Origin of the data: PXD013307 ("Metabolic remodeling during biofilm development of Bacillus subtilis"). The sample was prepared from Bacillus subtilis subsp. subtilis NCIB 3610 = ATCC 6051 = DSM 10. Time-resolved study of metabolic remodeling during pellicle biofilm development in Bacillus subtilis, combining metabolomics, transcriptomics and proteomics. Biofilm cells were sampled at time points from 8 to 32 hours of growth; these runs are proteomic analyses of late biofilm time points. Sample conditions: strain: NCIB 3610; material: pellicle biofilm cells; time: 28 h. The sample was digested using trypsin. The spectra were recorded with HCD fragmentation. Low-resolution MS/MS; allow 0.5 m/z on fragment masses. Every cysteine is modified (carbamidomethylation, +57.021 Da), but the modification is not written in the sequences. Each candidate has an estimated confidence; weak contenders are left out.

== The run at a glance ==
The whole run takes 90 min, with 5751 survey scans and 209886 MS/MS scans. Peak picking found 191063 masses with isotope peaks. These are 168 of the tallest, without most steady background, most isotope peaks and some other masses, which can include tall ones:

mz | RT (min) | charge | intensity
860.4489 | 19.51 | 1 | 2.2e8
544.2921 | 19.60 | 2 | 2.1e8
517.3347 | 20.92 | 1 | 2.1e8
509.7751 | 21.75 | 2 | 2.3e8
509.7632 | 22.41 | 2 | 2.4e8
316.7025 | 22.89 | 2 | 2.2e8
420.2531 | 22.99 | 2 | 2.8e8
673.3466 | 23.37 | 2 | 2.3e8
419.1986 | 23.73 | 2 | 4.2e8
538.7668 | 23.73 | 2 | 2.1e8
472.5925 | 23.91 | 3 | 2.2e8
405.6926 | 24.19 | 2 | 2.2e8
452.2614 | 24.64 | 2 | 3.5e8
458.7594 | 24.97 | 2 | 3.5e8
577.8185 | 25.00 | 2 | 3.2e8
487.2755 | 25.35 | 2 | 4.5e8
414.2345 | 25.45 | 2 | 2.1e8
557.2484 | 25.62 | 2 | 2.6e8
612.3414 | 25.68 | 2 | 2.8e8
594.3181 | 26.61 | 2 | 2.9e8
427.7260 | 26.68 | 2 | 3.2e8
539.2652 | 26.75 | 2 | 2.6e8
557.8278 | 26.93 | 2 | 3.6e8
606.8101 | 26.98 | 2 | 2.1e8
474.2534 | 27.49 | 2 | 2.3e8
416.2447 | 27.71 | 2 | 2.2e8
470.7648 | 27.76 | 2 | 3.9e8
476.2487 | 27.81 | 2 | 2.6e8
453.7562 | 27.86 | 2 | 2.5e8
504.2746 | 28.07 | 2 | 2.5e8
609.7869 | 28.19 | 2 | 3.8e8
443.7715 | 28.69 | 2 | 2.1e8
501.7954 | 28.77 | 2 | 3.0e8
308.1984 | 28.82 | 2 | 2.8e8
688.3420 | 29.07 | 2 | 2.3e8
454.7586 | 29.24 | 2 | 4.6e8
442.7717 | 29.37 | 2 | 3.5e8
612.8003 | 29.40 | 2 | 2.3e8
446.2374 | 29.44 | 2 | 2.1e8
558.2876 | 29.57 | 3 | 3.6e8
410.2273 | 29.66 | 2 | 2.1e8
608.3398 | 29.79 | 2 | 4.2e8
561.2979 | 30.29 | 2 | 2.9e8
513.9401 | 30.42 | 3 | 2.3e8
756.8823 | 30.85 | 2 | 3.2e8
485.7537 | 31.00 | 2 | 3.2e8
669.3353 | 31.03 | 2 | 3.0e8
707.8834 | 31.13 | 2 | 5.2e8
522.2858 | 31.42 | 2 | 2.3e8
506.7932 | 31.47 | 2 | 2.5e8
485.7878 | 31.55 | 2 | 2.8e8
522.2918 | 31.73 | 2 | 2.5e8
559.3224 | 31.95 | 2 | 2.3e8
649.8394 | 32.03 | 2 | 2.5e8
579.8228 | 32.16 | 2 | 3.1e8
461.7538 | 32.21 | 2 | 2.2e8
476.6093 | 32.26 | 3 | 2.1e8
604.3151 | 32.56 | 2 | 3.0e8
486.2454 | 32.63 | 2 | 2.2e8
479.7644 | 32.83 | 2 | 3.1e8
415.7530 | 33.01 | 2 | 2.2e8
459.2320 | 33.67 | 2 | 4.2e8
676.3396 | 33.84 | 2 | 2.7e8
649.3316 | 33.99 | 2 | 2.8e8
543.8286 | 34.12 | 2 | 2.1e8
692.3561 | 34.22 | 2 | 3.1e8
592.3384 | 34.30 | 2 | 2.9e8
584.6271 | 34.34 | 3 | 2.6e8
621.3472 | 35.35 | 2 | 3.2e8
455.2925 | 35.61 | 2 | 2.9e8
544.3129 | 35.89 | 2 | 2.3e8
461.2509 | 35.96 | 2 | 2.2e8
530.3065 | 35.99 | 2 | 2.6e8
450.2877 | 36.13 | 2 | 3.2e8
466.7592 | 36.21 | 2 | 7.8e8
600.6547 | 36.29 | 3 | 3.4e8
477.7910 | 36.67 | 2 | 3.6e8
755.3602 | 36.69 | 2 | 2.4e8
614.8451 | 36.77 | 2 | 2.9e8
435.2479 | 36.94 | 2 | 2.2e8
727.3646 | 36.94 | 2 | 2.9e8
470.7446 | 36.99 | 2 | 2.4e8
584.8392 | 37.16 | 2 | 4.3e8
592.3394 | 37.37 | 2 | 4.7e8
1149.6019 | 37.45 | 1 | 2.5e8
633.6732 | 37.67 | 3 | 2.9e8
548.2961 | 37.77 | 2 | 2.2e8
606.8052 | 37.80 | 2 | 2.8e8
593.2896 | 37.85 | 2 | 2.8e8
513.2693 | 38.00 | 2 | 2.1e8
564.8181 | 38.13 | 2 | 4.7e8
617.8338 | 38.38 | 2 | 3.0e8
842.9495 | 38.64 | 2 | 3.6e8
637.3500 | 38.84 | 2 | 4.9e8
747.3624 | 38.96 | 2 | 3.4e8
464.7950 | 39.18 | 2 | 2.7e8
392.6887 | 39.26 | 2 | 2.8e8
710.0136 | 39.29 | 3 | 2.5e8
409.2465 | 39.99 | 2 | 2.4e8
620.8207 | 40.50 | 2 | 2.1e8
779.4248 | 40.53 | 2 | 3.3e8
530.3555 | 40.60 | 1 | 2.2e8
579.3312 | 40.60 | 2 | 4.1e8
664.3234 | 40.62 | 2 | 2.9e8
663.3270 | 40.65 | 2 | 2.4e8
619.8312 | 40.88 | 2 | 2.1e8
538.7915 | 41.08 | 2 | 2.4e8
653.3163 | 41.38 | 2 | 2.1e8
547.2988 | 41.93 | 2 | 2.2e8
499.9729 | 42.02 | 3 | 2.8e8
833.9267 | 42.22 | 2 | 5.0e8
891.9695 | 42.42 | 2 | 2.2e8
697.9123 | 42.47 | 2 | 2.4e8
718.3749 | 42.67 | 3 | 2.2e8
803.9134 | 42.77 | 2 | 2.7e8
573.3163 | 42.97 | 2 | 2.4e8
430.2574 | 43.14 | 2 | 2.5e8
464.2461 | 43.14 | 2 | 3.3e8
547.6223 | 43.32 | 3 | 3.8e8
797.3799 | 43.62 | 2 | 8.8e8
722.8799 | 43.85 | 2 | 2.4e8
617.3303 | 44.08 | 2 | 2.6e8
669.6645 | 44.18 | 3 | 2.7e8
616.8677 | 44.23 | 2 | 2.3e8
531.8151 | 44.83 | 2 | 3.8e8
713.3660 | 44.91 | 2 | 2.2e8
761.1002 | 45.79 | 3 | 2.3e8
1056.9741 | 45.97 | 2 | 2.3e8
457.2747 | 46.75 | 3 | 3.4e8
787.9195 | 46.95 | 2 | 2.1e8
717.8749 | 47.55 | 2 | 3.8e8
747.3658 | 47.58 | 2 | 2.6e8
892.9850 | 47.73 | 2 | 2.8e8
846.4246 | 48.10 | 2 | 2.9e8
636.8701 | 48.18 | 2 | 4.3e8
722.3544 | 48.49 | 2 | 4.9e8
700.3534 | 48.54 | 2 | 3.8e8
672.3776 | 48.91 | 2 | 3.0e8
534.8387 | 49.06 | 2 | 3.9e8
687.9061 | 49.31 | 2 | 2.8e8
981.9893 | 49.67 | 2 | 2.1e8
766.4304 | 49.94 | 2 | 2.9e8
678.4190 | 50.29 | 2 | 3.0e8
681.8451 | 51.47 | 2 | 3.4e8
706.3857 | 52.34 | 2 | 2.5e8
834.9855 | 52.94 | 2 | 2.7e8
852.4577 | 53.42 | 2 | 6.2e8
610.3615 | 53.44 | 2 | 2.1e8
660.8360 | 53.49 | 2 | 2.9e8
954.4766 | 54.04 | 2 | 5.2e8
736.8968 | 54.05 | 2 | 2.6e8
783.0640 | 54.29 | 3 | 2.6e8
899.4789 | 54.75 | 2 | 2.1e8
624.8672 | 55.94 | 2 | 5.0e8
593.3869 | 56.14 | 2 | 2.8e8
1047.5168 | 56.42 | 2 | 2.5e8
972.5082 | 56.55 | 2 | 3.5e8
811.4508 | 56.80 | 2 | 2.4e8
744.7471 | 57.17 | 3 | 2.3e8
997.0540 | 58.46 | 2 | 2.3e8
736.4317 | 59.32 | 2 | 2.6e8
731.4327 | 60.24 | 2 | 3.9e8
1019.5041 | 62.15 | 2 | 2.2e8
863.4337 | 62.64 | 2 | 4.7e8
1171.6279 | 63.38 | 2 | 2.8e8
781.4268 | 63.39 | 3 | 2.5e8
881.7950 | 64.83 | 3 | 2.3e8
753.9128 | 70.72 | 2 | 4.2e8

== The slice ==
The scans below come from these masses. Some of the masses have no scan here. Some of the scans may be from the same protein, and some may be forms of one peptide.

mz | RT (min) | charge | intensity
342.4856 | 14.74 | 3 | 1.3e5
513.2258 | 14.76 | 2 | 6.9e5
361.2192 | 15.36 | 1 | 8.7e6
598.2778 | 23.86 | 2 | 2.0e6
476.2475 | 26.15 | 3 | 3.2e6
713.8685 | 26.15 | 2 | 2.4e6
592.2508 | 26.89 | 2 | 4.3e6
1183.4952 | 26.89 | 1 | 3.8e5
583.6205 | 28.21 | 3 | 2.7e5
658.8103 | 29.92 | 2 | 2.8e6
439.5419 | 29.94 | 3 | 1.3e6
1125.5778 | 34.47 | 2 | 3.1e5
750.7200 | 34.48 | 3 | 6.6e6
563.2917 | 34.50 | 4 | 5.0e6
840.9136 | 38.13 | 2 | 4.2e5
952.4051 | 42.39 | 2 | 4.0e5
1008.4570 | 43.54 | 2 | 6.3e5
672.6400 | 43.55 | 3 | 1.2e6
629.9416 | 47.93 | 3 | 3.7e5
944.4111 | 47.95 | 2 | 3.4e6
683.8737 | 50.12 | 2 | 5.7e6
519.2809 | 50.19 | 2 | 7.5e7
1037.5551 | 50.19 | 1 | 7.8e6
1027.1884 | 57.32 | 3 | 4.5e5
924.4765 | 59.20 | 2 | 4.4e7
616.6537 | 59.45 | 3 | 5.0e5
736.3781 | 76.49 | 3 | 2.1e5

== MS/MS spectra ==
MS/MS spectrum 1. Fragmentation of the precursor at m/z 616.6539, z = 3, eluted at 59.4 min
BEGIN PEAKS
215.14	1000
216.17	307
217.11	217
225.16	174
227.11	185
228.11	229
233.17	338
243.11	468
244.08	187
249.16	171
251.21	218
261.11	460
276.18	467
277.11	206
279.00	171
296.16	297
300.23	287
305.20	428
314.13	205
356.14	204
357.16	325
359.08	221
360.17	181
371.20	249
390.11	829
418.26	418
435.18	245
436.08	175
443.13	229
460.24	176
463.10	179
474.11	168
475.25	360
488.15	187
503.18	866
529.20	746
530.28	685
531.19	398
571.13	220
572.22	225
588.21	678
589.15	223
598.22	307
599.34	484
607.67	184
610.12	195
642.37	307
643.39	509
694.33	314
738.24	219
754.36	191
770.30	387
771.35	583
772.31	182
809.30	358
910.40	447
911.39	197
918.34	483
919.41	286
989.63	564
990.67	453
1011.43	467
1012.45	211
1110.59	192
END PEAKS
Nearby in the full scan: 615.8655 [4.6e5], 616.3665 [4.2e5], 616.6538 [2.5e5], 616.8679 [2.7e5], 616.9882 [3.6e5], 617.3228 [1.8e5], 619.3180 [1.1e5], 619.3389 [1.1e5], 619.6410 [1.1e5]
Assignment: LADYFQVTTDYLLTGK
Confidence: probable, 90%
Identified fragments: 1011.43 -> y9; 910.40 -> y8; 305.20 -> y3; 418.26 -> y4; 809.30 -> y7; 694.33 -> y6; 300.23 -> b3; 435.18 -> a4; 738.24 -> b6; 1012.45 -> y9 13C; 911.39 -> y8 13C; 610.12 -> b5; 1110.59 -> y10; 463.10 -> b4

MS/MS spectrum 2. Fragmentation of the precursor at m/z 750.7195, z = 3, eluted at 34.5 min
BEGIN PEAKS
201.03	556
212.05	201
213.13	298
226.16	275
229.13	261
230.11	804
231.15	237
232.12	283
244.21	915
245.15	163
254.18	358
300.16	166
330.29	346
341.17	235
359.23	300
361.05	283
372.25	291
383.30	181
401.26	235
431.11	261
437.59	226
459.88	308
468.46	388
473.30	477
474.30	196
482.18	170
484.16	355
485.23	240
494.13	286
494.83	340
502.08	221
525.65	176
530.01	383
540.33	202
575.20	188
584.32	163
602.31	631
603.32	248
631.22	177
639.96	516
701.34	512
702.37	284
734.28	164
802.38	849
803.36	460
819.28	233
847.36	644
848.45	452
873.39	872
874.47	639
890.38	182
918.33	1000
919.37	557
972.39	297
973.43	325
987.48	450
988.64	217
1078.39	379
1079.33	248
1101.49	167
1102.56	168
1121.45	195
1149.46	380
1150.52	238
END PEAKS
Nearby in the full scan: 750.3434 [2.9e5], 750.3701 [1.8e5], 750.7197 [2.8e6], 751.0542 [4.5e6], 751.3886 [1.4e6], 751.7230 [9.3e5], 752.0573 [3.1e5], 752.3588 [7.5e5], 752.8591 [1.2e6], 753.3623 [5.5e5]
Assignment: VLDRFSEACAEVATVETKPK
Confidence: confident, 99%
Identified fragments: 918.33 -> b8; 244.21 -> y2; 873.39 -> y8; 802.38 -> y7; 847.36 -> b7; 602.31 -> y5; 919.37 -> b8 13C; 639.96 -> b11²⁺; 701.34 -> y6; 473.30 -> y4; 803.36 -> y7 13C; 848.45 -> b7 13C; 468.46 -> y13³⁺; 1149.46 -> b10; 1078.39 -> b9; 484.16 -> b4; 459.88 -> b8²⁺; 213.13 -> b2; 972.39 -> y9; 372.25 -> y3; 226.16 -> y2-H2O; 1079.33 -> b9 13C; 1150.52 -> b10 13C; 474.30 -> y4 13C; 575.20 -> b10²⁺; 890.38 -> a8; 1101.49 -> y10; 300.16 -> a3; 584.32 -> y5-H2O

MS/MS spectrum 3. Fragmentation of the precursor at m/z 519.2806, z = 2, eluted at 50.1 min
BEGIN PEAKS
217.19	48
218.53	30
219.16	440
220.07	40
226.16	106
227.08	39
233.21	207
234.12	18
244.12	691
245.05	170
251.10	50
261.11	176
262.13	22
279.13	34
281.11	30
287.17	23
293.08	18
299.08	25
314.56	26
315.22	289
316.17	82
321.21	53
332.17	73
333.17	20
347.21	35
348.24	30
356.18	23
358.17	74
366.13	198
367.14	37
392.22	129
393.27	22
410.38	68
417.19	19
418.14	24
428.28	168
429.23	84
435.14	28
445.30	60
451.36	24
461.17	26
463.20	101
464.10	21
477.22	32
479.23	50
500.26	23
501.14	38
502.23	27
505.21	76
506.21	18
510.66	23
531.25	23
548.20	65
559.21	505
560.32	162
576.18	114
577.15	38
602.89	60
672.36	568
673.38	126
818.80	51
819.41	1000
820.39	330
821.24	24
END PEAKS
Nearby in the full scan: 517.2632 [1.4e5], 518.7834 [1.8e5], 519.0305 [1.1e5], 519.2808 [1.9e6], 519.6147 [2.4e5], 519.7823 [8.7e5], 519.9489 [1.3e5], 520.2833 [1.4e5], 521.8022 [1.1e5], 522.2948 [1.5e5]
Assignment: SMFLMLAPK
Confidence: confident, 99%
Identified fragments: 819.41 -> y7; 244.12 -> y2; 672.36 -> y6; 559.21 -> y5; 219.16 -> b2; 820.39 -> y7 13C; 315.22 -> y3; 366.13 -> b3; 428.28 -> y4; 560.32 -> y5 13C; 673.38 -> y6 13C; 226.16 -> y2-H2O; 479.23 -> b4; 367.14 -> b3 13C; 461.17 -> b4-H2O

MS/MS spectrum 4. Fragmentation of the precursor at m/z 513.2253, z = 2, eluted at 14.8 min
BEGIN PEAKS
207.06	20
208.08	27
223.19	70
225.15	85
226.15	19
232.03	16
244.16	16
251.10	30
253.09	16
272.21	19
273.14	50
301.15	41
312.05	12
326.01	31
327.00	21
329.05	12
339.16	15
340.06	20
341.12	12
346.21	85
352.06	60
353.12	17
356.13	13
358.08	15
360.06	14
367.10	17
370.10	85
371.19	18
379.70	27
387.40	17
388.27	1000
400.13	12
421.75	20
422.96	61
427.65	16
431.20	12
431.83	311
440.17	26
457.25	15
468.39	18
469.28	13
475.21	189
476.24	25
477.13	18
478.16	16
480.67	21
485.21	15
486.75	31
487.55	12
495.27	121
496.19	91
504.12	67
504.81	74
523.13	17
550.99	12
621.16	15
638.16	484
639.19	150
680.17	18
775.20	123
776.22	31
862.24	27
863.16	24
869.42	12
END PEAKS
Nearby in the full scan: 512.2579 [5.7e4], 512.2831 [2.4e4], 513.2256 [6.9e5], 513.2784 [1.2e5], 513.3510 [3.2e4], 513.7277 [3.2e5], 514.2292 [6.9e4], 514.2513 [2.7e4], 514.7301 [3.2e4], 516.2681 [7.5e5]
Assignment: YSHYENGR
Confidence: confident, 99%
Identified fragments: 388.27 -> b3 or y6²⁺; 638.16 -> y5; 431.83 -> y7²⁺; 475.21 -> y4; 639.19 -> y5 13C; 775.20 -> y6; 346.21 -> y3; 370.10 -> b3-H2O; 223.19 -> a2; 504.12 -> precursor-H2O²⁺; 251.10 -> b2; 862.24 -> y7; 476.24 -> y4 13C; 371.19 -> b3-H2O 13C

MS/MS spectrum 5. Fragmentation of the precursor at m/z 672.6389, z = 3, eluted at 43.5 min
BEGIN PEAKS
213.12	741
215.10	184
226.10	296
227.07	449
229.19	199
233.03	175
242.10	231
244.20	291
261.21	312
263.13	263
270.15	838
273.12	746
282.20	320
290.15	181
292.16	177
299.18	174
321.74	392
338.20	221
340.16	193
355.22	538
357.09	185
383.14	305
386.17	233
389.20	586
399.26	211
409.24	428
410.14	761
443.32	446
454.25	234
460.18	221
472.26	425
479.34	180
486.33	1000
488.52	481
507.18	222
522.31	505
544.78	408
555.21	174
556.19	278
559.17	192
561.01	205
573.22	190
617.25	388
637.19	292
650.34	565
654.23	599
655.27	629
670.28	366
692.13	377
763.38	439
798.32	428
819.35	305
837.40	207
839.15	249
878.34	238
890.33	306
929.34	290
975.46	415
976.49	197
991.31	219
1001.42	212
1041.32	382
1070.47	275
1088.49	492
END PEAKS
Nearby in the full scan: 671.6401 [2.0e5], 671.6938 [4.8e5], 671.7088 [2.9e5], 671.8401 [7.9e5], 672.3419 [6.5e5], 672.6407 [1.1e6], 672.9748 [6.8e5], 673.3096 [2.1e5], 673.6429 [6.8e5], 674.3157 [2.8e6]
Assignment: KSDDDMFSDPDLQLAYR
Confidence: confident, 99%
Identified fragments: 650.34 -> y5; 522.31 -> y4; 488.52 -> y8²⁺; 763.38 -> y6; 409.24 -> y3; 975.46 -> y8; 1041.32 -> b9; 692.13 -> b6; 878.34 -> y7; 338.20 -> y2; 976.49 -> y8 13C; 479.34 -> y8-H2O²⁺

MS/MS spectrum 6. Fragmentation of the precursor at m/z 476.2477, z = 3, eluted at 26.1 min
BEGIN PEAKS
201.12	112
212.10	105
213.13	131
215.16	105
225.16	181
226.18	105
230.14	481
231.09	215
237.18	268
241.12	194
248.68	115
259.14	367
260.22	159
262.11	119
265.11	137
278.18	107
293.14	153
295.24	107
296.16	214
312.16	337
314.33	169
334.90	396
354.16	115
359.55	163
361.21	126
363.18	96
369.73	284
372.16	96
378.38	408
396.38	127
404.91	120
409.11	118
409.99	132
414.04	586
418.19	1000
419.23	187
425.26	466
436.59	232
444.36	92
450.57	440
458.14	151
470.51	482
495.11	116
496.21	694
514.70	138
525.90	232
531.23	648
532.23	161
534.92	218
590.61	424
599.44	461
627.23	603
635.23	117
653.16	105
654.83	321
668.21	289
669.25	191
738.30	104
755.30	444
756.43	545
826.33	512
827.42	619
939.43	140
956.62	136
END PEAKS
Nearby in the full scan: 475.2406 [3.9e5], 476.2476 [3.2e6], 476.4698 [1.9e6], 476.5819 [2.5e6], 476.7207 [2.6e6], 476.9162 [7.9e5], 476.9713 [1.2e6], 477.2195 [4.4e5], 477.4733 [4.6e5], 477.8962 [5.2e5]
Assignment: TQEEIASHIGVSR
Confidence: confident, 99%
Identified fragments: 418.19 -> y4; 531.23 -> y5; 627.23 -> b12²⁺; 414.04 -> y8²⁺; 826.33 -> y8; 230.14 -> b2; 599.44 -> y11²⁺; 755.30 -> y7; 378.38 -> y7²⁺; 334.90 -> y6²⁺; 668.21 -> y6; 534.92 -> y10²⁺; 419.23 -> y4 13C; 532.23 -> y5 13C; 939.43 -> y9; 361.21 -> y3; 262.11 -> y2; 738.30 -> y7-NH3

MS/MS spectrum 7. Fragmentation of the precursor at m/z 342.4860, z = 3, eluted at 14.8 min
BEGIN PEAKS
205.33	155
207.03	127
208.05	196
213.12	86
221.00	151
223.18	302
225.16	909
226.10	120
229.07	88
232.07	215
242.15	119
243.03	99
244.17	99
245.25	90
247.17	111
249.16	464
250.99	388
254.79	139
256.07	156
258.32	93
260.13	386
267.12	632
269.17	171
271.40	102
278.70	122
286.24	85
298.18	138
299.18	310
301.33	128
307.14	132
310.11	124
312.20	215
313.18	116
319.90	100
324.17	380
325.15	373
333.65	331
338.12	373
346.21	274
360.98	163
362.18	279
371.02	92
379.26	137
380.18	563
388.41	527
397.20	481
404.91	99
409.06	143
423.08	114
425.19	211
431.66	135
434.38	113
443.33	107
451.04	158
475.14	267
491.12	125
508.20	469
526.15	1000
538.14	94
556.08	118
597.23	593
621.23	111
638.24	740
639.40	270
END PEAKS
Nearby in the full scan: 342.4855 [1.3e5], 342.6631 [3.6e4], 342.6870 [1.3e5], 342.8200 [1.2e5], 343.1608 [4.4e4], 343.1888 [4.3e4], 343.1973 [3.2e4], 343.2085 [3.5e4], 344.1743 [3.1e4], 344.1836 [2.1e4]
Same neutral mass as scan 4, at another charge and at about the same time. Recurring here: scan 4's b2, y3, y4, y5 and y7²⁺.
Assignment: YSHYENGR
Confidence: confident, 99%
Identified fragments: 638.24 -> y5; 388.41 -> y6²⁺; 250.99 -> b2; 346.21 -> y3; 639.40 -> y5 13C; 475.14 -> y4; 232.07 -> y2; 431.66 -> y7²⁺

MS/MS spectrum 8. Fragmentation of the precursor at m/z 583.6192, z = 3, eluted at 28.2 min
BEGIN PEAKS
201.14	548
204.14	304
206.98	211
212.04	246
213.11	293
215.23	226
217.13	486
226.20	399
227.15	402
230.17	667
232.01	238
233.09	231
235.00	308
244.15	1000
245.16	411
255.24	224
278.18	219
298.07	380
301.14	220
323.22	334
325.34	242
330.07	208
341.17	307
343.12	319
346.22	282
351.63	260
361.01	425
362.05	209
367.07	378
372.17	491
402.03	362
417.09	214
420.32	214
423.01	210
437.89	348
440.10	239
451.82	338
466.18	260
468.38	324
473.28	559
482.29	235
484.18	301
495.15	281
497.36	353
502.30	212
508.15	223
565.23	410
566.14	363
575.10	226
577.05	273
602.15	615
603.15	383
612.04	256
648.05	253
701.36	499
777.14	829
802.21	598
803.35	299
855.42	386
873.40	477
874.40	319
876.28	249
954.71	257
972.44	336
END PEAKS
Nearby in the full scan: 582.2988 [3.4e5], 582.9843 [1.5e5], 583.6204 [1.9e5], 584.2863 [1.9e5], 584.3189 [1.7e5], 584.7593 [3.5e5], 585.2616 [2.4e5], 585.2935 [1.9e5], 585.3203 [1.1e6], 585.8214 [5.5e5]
Assignment: FSE[-18.0106]ACAEVATVETKPK
Confidence: unlikely, 35%
Next best: FS[-18.0106]EACAEVATVETKPK, unlikely, 35%; FSEACAE[-18.0106]VATVETKPK, unlikely, 15%
Identified fragments, assuming the first: 244.15 -> y2; 777.14 -> b7; 602.15 -> y5; 802.21 -> y7 or b15²⁺; 473.28 -> y4; 701.36 -> y6; 372.17 -> y3; 873.40 -> y8; 972.44 -> y9; 874.40 -> y8 13C; 235.00 -> b2; 346.22 -> b3; 577.05 -> b5; 648.05 -> b6; 876.28 -> b8; 417.09 -> b4; 206.98 -> a2

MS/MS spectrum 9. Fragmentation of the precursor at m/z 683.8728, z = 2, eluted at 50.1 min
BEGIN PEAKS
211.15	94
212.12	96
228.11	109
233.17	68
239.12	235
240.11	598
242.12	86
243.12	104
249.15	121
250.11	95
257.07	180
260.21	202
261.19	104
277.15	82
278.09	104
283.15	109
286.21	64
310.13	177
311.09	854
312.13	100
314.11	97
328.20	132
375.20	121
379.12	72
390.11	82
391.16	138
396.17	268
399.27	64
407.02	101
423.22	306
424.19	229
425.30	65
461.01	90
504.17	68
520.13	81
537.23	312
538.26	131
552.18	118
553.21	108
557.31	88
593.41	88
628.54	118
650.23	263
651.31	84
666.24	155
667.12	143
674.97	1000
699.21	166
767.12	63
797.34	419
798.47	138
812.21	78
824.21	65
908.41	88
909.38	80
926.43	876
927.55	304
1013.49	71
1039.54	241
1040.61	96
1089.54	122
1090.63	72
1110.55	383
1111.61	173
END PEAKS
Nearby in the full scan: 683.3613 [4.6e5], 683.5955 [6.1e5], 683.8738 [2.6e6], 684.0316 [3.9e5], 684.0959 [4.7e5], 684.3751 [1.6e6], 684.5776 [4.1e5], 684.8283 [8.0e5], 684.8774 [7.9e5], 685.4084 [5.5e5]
Assignment: QQAIEFINYLK
Confidence: confident, 99%
Identified fragments: 674.97 -> precursor-H2O²⁺; 926.43 -> y7; 311.09 -> b3-NH3; 240.11 -> b2-NH3; 797.34 -> y6; 1110.55 -> y9; 537.23 -> y4; 423.22 -> y3; 927.55 -> y7 13C; 650.23 -> y5; 1039.54 -> y8; 239.12 -> b2-H2O; 260.21 -> y2; 257.07 -> b2; 310.13 -> b3-H2O; 1111.61 -> y9 13C; 699.21 -> b6-H2O; 798.47 -> y6 13C; 328.20 -> b3; 538.26 -> y4 13C; 1089.54 -> b9-H2O; 552.18 -> b5-H2O; 243.12 -> y2-NH3; 1040.61 -> y8 13C; 908.41 -> y7-H2O; 242.12 -> y2-H2O; 651.31 -> y5 13C; 1090.63 -> b9-H2O 13C; 399.27 -> y6²⁺

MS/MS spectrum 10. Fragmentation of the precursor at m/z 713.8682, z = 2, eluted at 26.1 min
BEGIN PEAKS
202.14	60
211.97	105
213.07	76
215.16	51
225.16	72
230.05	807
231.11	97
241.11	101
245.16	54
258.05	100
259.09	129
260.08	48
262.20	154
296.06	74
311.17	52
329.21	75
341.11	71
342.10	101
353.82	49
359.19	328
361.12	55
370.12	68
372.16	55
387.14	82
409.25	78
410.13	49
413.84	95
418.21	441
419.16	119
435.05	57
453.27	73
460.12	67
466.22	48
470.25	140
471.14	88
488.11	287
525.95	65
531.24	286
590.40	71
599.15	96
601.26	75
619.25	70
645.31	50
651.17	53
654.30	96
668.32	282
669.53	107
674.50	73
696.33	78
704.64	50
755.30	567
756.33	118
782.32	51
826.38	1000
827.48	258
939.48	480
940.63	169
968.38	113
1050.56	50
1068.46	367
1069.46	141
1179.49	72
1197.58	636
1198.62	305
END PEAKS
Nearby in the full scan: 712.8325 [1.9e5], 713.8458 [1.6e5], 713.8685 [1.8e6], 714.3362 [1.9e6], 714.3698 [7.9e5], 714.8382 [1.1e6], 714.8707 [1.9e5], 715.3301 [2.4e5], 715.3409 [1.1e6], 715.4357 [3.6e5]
Same neutral mass as scan 6, in a different charge state and at about the same time. The peaks in common include that scan's y4, y5, y6, y7, y8, y8²⁺, y9 and y11²⁺.
Assignment: TQEEIASHIGVSR
Confidence: confident, 99%
Identified fragments: 826.38 -> y8; 230.05 -> b2; 1197.58 -> y11; 755.30 -> y7; 939.48 -> y9; 418.21 -> y4; 1068.46 -> y10; 359.19 -> b3; 1198.62 -> y11 13C; 488.11 -> b4; 531.24 -> y5; 668.32 -> y6; 827.48 -> y8 13C; 940.63 -> y9 13C; 262.20 -> y2; 1069.46 -> y10 13C; 470.25 -> y9²⁺ or b4-H2O; 419.16 -> y4 13C; 756.33 -> y7 13C; 211.97 -> b2-H2O; 342.10 -> b3-NH3; 654.30 -> b6-H2O; 599.15 -> y11²⁺; 413.84 -> y8²⁺; 601.26 -> b5; 1179.49 -> y11-H2O; 341.11 -> b3-H2O; 460.12 -> a4; 202.14 -> a2; 361.12 -> y3; 245.16 -> y2-NH3; 1050.56 -> y10-H2O

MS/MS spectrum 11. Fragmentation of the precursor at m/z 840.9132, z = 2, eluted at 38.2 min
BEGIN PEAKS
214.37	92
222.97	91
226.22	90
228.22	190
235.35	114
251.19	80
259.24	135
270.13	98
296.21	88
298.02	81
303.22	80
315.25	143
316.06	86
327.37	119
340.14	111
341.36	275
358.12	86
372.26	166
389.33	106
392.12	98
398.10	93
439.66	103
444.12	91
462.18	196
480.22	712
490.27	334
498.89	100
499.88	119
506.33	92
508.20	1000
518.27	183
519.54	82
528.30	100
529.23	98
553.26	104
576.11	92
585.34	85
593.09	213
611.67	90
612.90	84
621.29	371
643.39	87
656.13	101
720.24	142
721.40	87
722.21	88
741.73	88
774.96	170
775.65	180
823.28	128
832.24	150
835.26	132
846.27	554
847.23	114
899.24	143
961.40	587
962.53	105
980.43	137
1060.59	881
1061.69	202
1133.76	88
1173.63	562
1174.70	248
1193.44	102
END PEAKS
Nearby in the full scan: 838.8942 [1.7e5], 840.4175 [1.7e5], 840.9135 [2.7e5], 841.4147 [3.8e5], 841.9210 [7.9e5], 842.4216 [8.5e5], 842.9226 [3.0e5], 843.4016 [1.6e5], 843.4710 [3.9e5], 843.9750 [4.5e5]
Assignment: [-17.0265]-QATSHIVDAAGEELTR
Confidence: confident, 99%
Identified fragments: 508.20 -> b5; 1060.59 -> y10; 480.22 -> a5 or b10-H2O²⁺; 961.40 -> y9; 1173.63 -> y11; 846.27 -> y8; 621.29 -> b6; 490.27 -> b5-H2O; 1174.70 -> y11 13C; 1061.69 -> y10 13C; 518.27 -> y4; 372.26 -> y3-NH3; 720.24 -> b7; 835.26 -> b8; 847.23 -> y8 13C; 389.33 -> y3; 962.53 -> y9 13C; 721.40 -> b7 13C

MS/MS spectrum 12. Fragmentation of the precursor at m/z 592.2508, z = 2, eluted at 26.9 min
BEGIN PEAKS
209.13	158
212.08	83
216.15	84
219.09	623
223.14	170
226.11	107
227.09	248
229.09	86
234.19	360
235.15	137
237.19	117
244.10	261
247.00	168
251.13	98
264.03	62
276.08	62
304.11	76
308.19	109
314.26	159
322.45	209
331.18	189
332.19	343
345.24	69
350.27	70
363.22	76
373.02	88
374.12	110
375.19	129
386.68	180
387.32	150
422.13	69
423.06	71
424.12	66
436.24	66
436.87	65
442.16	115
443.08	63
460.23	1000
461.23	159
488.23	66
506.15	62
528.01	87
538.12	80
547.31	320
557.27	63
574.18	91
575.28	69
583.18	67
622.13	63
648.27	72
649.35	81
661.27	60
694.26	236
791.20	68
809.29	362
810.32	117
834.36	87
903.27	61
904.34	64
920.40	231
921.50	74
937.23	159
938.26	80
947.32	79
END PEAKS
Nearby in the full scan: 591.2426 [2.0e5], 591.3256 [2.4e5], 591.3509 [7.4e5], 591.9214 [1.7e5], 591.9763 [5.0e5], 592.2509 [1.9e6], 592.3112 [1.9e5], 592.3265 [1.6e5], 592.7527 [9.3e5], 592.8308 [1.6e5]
Assignment: DMQDFSPESK
Confidence: confident, 99%
Identified fragments: 460.23 -> y4; 219.09 -> a2; 809.29 -> y7; 234.19 -> y2; 547.31 -> y5; 694.26 -> y6; 920.40 -> y8-NH3; 247.00 -> b2; 461.23 -> y4 13C; 937.23 -> y8; 375.19 -> b3; 810.32 -> y7 13C; 442.16 -> y4-H2O; 229.09 -> b2-H2O; 216.15 -> y2-H2O; 938.26 -> y8 13C; 363.22 -> y3; 921.50 -> y8-NH3 13C; 345.24 -> y3-H2O; 791.20 -> y7-H2O; 583.18 -> precursor-H2O²⁺

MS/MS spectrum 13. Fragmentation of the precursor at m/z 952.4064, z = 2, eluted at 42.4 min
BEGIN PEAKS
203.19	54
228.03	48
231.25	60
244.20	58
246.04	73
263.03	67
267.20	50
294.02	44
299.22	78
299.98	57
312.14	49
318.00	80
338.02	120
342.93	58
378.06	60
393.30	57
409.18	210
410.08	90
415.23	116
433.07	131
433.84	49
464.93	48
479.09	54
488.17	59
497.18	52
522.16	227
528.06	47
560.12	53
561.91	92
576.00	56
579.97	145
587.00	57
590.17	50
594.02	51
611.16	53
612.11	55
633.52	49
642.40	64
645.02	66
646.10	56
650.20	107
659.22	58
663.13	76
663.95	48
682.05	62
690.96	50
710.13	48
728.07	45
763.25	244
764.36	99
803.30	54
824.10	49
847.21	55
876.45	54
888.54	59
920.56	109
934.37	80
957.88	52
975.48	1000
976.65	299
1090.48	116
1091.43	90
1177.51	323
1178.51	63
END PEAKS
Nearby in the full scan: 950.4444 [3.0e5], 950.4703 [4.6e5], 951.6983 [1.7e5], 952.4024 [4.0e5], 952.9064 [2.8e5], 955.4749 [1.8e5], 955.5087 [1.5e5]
Compared with scan 5, the neutral mass is about 112.10 Da lighter. The peaks in common include that scan's y2, y3, y4, y5, y6, y8 and y8²⁺. Shifted by that mass: scan 5's b6 to 579.97 (b5 here).
Assignment: SDDDM[+15.9949]FSDPDLQLAYR
Confidence: confident, 99%
Identified fragments: 975.48 -> y8; 1177.51 -> y10; 976.65 -> y8 13C; 763.25 -> y6; 522.16 -> y4; 409.18 -> y3; 579.97 -> b5; 433.07 -> b4; 338.02 -> y2; 1090.48 -> y9; 650.20 -> y5; 764.36 -> y6 13C; 561.91 -> b5-H2O; 1091.43 -> y9 13C; 318.00 -> b3; 1178.51 -> y10 13C; 488.17 -> y8²⁺

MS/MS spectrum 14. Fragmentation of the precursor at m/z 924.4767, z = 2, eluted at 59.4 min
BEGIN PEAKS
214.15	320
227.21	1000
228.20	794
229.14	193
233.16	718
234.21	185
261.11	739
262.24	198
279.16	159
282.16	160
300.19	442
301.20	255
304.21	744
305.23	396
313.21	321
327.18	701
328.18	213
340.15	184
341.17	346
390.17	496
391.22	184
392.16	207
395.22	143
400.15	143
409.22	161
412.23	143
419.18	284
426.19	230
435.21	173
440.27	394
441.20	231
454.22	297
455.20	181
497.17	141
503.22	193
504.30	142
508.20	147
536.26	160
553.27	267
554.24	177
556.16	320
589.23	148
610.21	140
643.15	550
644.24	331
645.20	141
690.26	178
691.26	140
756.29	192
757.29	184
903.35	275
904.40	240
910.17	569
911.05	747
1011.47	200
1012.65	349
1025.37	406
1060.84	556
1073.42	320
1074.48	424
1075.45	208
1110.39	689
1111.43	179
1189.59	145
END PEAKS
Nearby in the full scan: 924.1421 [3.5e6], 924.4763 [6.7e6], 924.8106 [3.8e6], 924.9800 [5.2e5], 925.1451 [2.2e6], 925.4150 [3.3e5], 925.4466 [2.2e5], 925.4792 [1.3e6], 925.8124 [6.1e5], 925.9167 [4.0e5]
The same neutral mass as scan 1, at another charge and at about the same time. Shared peaks include scan 1's b3, b5, y8, y9 and y10.
Assignment: LADYFQVTTDYLLTGK
Confidence: probable, 90%
Identified fragments: 1110.39 -> y10; 910.17 -> y8; 300.19 -> b3; 556.16 -> y10²⁺; 1011.47 -> y9; 1111.43 -> y10 13C; 435.21 -> a4; 282.16 -> b3-H2O; 400.15 -> y4-H2O; 610.21 -> b5

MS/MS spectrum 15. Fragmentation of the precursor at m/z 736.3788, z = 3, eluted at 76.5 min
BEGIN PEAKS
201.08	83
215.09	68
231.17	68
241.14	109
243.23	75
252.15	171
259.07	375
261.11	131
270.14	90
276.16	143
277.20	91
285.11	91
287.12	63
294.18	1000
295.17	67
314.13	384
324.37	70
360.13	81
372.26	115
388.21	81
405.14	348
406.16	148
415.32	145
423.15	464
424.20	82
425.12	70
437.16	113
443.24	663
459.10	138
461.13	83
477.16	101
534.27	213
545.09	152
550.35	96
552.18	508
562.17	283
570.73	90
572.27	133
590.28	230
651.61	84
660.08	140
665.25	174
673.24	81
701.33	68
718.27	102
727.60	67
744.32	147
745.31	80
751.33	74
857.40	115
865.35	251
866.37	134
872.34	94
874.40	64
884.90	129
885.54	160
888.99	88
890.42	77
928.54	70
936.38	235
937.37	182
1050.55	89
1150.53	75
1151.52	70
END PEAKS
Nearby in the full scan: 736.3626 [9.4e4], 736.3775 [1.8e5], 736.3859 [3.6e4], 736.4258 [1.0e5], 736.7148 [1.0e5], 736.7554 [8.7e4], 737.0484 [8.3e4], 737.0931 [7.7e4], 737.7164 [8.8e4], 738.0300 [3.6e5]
Assignment: unidentified

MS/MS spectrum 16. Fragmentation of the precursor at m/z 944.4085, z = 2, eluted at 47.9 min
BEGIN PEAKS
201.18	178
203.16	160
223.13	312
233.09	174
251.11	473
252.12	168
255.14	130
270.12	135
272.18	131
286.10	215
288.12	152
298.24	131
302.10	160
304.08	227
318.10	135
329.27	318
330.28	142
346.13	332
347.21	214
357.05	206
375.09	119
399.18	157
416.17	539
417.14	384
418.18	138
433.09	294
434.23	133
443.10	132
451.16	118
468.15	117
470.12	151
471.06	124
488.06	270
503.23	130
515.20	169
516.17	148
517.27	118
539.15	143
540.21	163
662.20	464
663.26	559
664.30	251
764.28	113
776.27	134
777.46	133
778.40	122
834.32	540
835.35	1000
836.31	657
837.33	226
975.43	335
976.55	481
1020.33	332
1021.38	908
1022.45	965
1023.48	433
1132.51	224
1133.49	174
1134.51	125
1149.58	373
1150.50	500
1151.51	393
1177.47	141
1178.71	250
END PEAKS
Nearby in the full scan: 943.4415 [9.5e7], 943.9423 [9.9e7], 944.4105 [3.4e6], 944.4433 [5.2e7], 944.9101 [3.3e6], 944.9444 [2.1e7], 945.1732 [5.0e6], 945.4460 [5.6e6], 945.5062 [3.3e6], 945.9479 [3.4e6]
Relative to scan 13, this peptide measures about 16.00 Da lighter. Shared peaks include scan 13's b3, b4, y8 and y10.
Assignment: SDDDMFSDPDLQLAYR
Confidence: probable, 90%
Identified fragments: 663.26 -> y11²⁺; 975.43 -> y8; 433.09 -> b4; 203.16 -> b2; 1177.47 -> y10; 318.10 -> b3

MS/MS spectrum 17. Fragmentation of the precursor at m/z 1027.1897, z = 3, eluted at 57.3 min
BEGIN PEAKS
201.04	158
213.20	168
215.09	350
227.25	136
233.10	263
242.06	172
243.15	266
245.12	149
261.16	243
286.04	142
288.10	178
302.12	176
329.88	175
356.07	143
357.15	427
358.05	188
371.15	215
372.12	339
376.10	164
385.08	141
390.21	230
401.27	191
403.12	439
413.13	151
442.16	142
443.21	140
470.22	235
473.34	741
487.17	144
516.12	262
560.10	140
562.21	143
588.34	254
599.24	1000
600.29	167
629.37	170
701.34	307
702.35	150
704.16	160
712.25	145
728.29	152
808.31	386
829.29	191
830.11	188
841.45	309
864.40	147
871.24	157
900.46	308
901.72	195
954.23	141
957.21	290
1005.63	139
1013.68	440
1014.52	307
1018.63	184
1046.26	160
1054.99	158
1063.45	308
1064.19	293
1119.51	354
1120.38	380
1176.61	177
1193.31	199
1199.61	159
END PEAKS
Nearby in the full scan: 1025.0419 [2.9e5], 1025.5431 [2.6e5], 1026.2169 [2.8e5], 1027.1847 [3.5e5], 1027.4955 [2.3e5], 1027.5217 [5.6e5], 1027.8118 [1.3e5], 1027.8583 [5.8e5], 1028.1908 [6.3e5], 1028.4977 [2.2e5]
Assignment: AAVDIEELLVNGDTSSSDSYLAQLDGIRK
Confidence: confident, 99%
Identified fragments: 599.24 -> b6; 473.34 -> y4; 1013.68 -> y9; 357.15 -> b4; 808.31 -> b16²⁺; 1120.38 -> y21²⁺; 841.45 -> b8; 900.46 -> y8; 1063.45 -> y20²⁺; 1014.52 -> y9 13C; 701.34 -> y6; 957.21 -> y18²⁺; 588.34 -> y5; 470.22 -> b5; 1176.61 -> y10; 242.06 -> b3; 600.29 -> b6 13C; 728.29 -> b7; 702.35 -> y6 13C

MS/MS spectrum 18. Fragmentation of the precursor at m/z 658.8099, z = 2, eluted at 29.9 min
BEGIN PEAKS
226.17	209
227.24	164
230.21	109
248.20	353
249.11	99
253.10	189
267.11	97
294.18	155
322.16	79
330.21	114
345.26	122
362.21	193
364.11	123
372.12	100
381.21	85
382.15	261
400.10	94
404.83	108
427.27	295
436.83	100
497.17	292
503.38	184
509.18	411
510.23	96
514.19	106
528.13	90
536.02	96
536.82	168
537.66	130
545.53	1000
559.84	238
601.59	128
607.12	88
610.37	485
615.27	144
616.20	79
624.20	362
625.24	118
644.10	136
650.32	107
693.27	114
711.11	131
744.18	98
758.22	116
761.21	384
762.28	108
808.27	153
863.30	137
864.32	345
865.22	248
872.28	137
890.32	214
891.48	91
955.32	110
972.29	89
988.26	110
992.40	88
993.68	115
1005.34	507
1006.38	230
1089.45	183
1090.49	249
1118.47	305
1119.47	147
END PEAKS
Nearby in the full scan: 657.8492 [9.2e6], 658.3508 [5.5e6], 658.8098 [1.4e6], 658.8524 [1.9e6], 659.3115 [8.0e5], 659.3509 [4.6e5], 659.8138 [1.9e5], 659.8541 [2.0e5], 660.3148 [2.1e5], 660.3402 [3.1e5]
Assignment: PTIDEHDFNTK
Confidence: confident, 99%
Identified fragments: 1005.34 -> y8; 610.37 -> y10²⁺; 509.18 -> y4; 761.21 -> y6; 624.20 -> y5; 248.20 -> y2; 1118.47 -> y9; 427.27 -> b4; 559.84 -> y9²⁺; 1006.38 -> y8 13C; 890.32 -> y7; 362.21 -> y3; 503.38 -> y8²⁺; 294.18 -> b3-H2O; 808.27 -> b7; 1119.47 -> y9 13C; 872.28 -> y7-H2O; 625.24 -> y5 13C; 693.27 -> b6; 955.32 -> b8; 762.28 -> y6 13C; 510.23 -> y4 13C; 891.48 -> y7 13C; 381.21 -> y6²⁺

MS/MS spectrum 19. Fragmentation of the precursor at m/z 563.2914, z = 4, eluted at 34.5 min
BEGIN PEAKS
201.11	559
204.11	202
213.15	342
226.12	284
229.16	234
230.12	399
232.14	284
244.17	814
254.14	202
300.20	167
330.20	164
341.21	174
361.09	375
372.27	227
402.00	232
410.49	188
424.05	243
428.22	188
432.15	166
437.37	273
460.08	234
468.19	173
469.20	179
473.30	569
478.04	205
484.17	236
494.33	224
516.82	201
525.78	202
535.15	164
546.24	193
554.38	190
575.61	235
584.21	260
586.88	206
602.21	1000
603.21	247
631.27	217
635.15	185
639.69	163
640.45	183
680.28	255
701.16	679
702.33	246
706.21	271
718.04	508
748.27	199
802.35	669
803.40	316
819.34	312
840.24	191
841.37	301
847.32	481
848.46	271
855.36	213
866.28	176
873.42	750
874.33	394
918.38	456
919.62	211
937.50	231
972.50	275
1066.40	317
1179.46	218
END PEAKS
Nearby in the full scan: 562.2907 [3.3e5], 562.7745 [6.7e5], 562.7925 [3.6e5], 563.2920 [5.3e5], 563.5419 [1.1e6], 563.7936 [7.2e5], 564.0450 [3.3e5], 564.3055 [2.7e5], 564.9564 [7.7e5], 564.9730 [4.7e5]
Same neutral mass as scan 2, in a different charge state and at about the same time. Recurring here: that scan's y2, y3, y4, y5, y6, y7, y8 and y9.
Assignment: VLDRFSEACAEVATVETKPK
Confidence: confident, 99%
Identified fragments: 602.21 -> y5; 244.17 -> y2; 873.42 -> y8; 701.16 -> y6; 802.35 -> y7; 473.30 -> y4; 718.04 -> y19³⁺ or b6; 847.32 -> b7; 918.38 -> b8; 874.33 -> y8 13C; 213.15 -> b2; 803.40 -> y7 13C; 226.12 -> y2-H2O; 972.50 -> y9; 437.37 -> y8²⁺; 848.46 -> b7 13C; 680.28 -> b12-H2O²⁺ or y18³⁺; 603.21 -> y5 13C; 424.05 -> b7²⁺; 484.17 -> b4; 575.61 -> b10²⁺; 372.27 -> y3; 631.27 -> b5; 855.36 -> y8-H2O; 586.88 -> y11²⁺; 300.20 -> a3; 639.69 -> b11²⁺

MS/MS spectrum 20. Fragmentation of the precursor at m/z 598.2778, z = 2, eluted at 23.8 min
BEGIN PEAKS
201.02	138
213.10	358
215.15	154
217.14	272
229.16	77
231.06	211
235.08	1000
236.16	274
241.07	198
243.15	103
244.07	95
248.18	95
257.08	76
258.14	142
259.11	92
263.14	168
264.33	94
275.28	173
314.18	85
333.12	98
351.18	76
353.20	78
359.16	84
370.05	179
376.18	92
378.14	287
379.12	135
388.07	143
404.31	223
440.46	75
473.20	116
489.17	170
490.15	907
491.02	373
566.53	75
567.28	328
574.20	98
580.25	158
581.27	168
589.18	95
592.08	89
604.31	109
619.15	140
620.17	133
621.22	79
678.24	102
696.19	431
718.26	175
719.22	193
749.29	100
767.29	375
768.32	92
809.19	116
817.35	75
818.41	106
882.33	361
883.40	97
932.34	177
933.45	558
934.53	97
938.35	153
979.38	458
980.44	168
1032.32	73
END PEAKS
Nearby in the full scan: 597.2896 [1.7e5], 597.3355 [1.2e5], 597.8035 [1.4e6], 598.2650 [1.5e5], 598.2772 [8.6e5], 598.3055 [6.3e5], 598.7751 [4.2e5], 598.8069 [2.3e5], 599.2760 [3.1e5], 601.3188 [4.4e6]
Assignment: SEPDYDTLQK
Confidence: confident, 99%
Identified fragments: 490.15 -> y8²⁺; 979.38 -> y8; 767.29 -> y6; 882.33 -> y7; 217.14 -> b2; 489.17 -> y4; 980.44 -> y8 13C; 388.07 -> y3; 604.31 -> y5; 749.29 -> y6-H2O; 574.20 -> b5-H2O; 883.40 -> y7 13C; 589.18 -> precursor-H2O²⁺; 768.32 -> y6 13C; 592.08 -> b5; 314.18 -> b3; 257.08 -> y2-H2O; 1032.32 -> b9-NH3

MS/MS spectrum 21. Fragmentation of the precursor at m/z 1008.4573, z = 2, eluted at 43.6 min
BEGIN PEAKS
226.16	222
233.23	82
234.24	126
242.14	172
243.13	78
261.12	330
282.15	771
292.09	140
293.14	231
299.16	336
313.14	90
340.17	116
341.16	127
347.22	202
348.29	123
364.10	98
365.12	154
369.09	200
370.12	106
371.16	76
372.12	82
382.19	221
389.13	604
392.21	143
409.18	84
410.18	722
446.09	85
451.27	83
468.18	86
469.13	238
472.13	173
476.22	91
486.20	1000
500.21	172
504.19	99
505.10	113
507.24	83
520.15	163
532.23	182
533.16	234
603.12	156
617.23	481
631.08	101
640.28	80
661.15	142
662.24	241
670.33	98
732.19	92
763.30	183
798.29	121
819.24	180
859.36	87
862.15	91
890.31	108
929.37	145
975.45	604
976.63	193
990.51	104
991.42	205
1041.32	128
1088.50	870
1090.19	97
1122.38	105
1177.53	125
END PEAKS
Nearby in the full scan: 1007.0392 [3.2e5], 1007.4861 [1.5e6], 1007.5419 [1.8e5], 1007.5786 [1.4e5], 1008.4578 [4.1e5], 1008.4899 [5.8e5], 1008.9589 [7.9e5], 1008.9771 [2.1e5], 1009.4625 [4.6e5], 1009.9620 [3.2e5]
The same neutral mass as scan 5, at another charge and at about the same time. The peaks in common include scan 5's b9, y3, y6 and y8.
Assignment: KSDDDMFSDPDLQLAYR
Confidence: probable, 90%
Identified fragments: 975.45 -> y8; 533.16 -> a5; 976.63 -> y8 13C; 763.30 -> y6; 392.21 -> y3-NH3; 1041.32 -> b9; 1177.53 -> y10; 504.19 -> y4-H2O; 313.14 -> b3-H2O; 446.09 -> b4; 409.18 -> y3

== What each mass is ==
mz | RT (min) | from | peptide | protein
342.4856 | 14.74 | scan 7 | YSHYENGR | xre
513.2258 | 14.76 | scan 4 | YSHYENGR | xre
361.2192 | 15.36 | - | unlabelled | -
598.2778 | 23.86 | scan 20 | SEPDYDTLQK | xre
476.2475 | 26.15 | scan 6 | TQEEIASHIGVSR | xre
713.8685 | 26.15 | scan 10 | TQEEIASHIGVSR | xre
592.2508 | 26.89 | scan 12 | DMQDFSPESK | xre
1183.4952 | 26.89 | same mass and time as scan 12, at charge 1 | DMQDFSPESK | xre
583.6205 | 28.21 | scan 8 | FSE[-18.0106]ACAEVATVETKPK (site uncertain) | infC
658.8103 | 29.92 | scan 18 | PTIDEHDFNTK | infC
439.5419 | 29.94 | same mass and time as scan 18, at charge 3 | PTIDEHDFNTK | infC
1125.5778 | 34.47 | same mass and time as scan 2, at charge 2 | VLDRFSEACAEVATVETKPK | infC
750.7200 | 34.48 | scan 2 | VLDRFSEACAEVATVETKPK | infC
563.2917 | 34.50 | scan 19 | VLDRFSEACAEVATVETKPK | infC
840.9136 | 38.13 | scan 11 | [-17.0265]-QATSHIVDAAGEELTR | yqbE
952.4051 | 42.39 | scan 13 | SDDDM[+15.9949]FSDPDLQLAYR | xre
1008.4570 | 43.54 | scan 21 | KSDDDMFSDPDLQLAYR | xre
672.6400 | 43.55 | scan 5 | KSDDDMFSDPDLQLAYR | xre
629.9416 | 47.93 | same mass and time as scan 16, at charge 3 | SDDDMFSDPDLQLAYR | xre
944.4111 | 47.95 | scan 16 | SDDDMFSDPDLQLAYR | xre
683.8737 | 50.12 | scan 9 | QQAIEFINYLK | xre
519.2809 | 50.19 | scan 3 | SMFLMLAPK | infC
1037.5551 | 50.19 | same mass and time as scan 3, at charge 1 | SMFLMLAPK | infC
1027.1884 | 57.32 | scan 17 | AAVDIEELLVNGDTSSSDSYLAQLDGIRK | yqbE
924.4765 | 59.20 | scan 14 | LADYFQVTTDYLLTGK | xre
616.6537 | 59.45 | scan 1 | LADYFQVTTDYLLTGK | xre
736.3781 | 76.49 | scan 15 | unlabelled | -

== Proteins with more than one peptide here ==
- Scans 1, 4, 5, 6, 7, 9, 10, 12, 13, 14, 16, 20 and 21: 8 peptides of HTH-type transcriptional regulator Xre (xre, P23789). These scans cover residues 14-26, 29-62 and 65-102 of its 113 residues.
- Scans 2, 3, 8, 18 and 19: 4 peptides of Translation initiation factor IF-3 (infC, P55872). These scans cover residues 93-103, 137-156 and 161-169 of its 173 residues.
- Scans 11 and 17: 2 peptides of Putative prophage capsid protein YqbE (yqbE, P45921). These scans cover residues 128-172 of its 311 residues.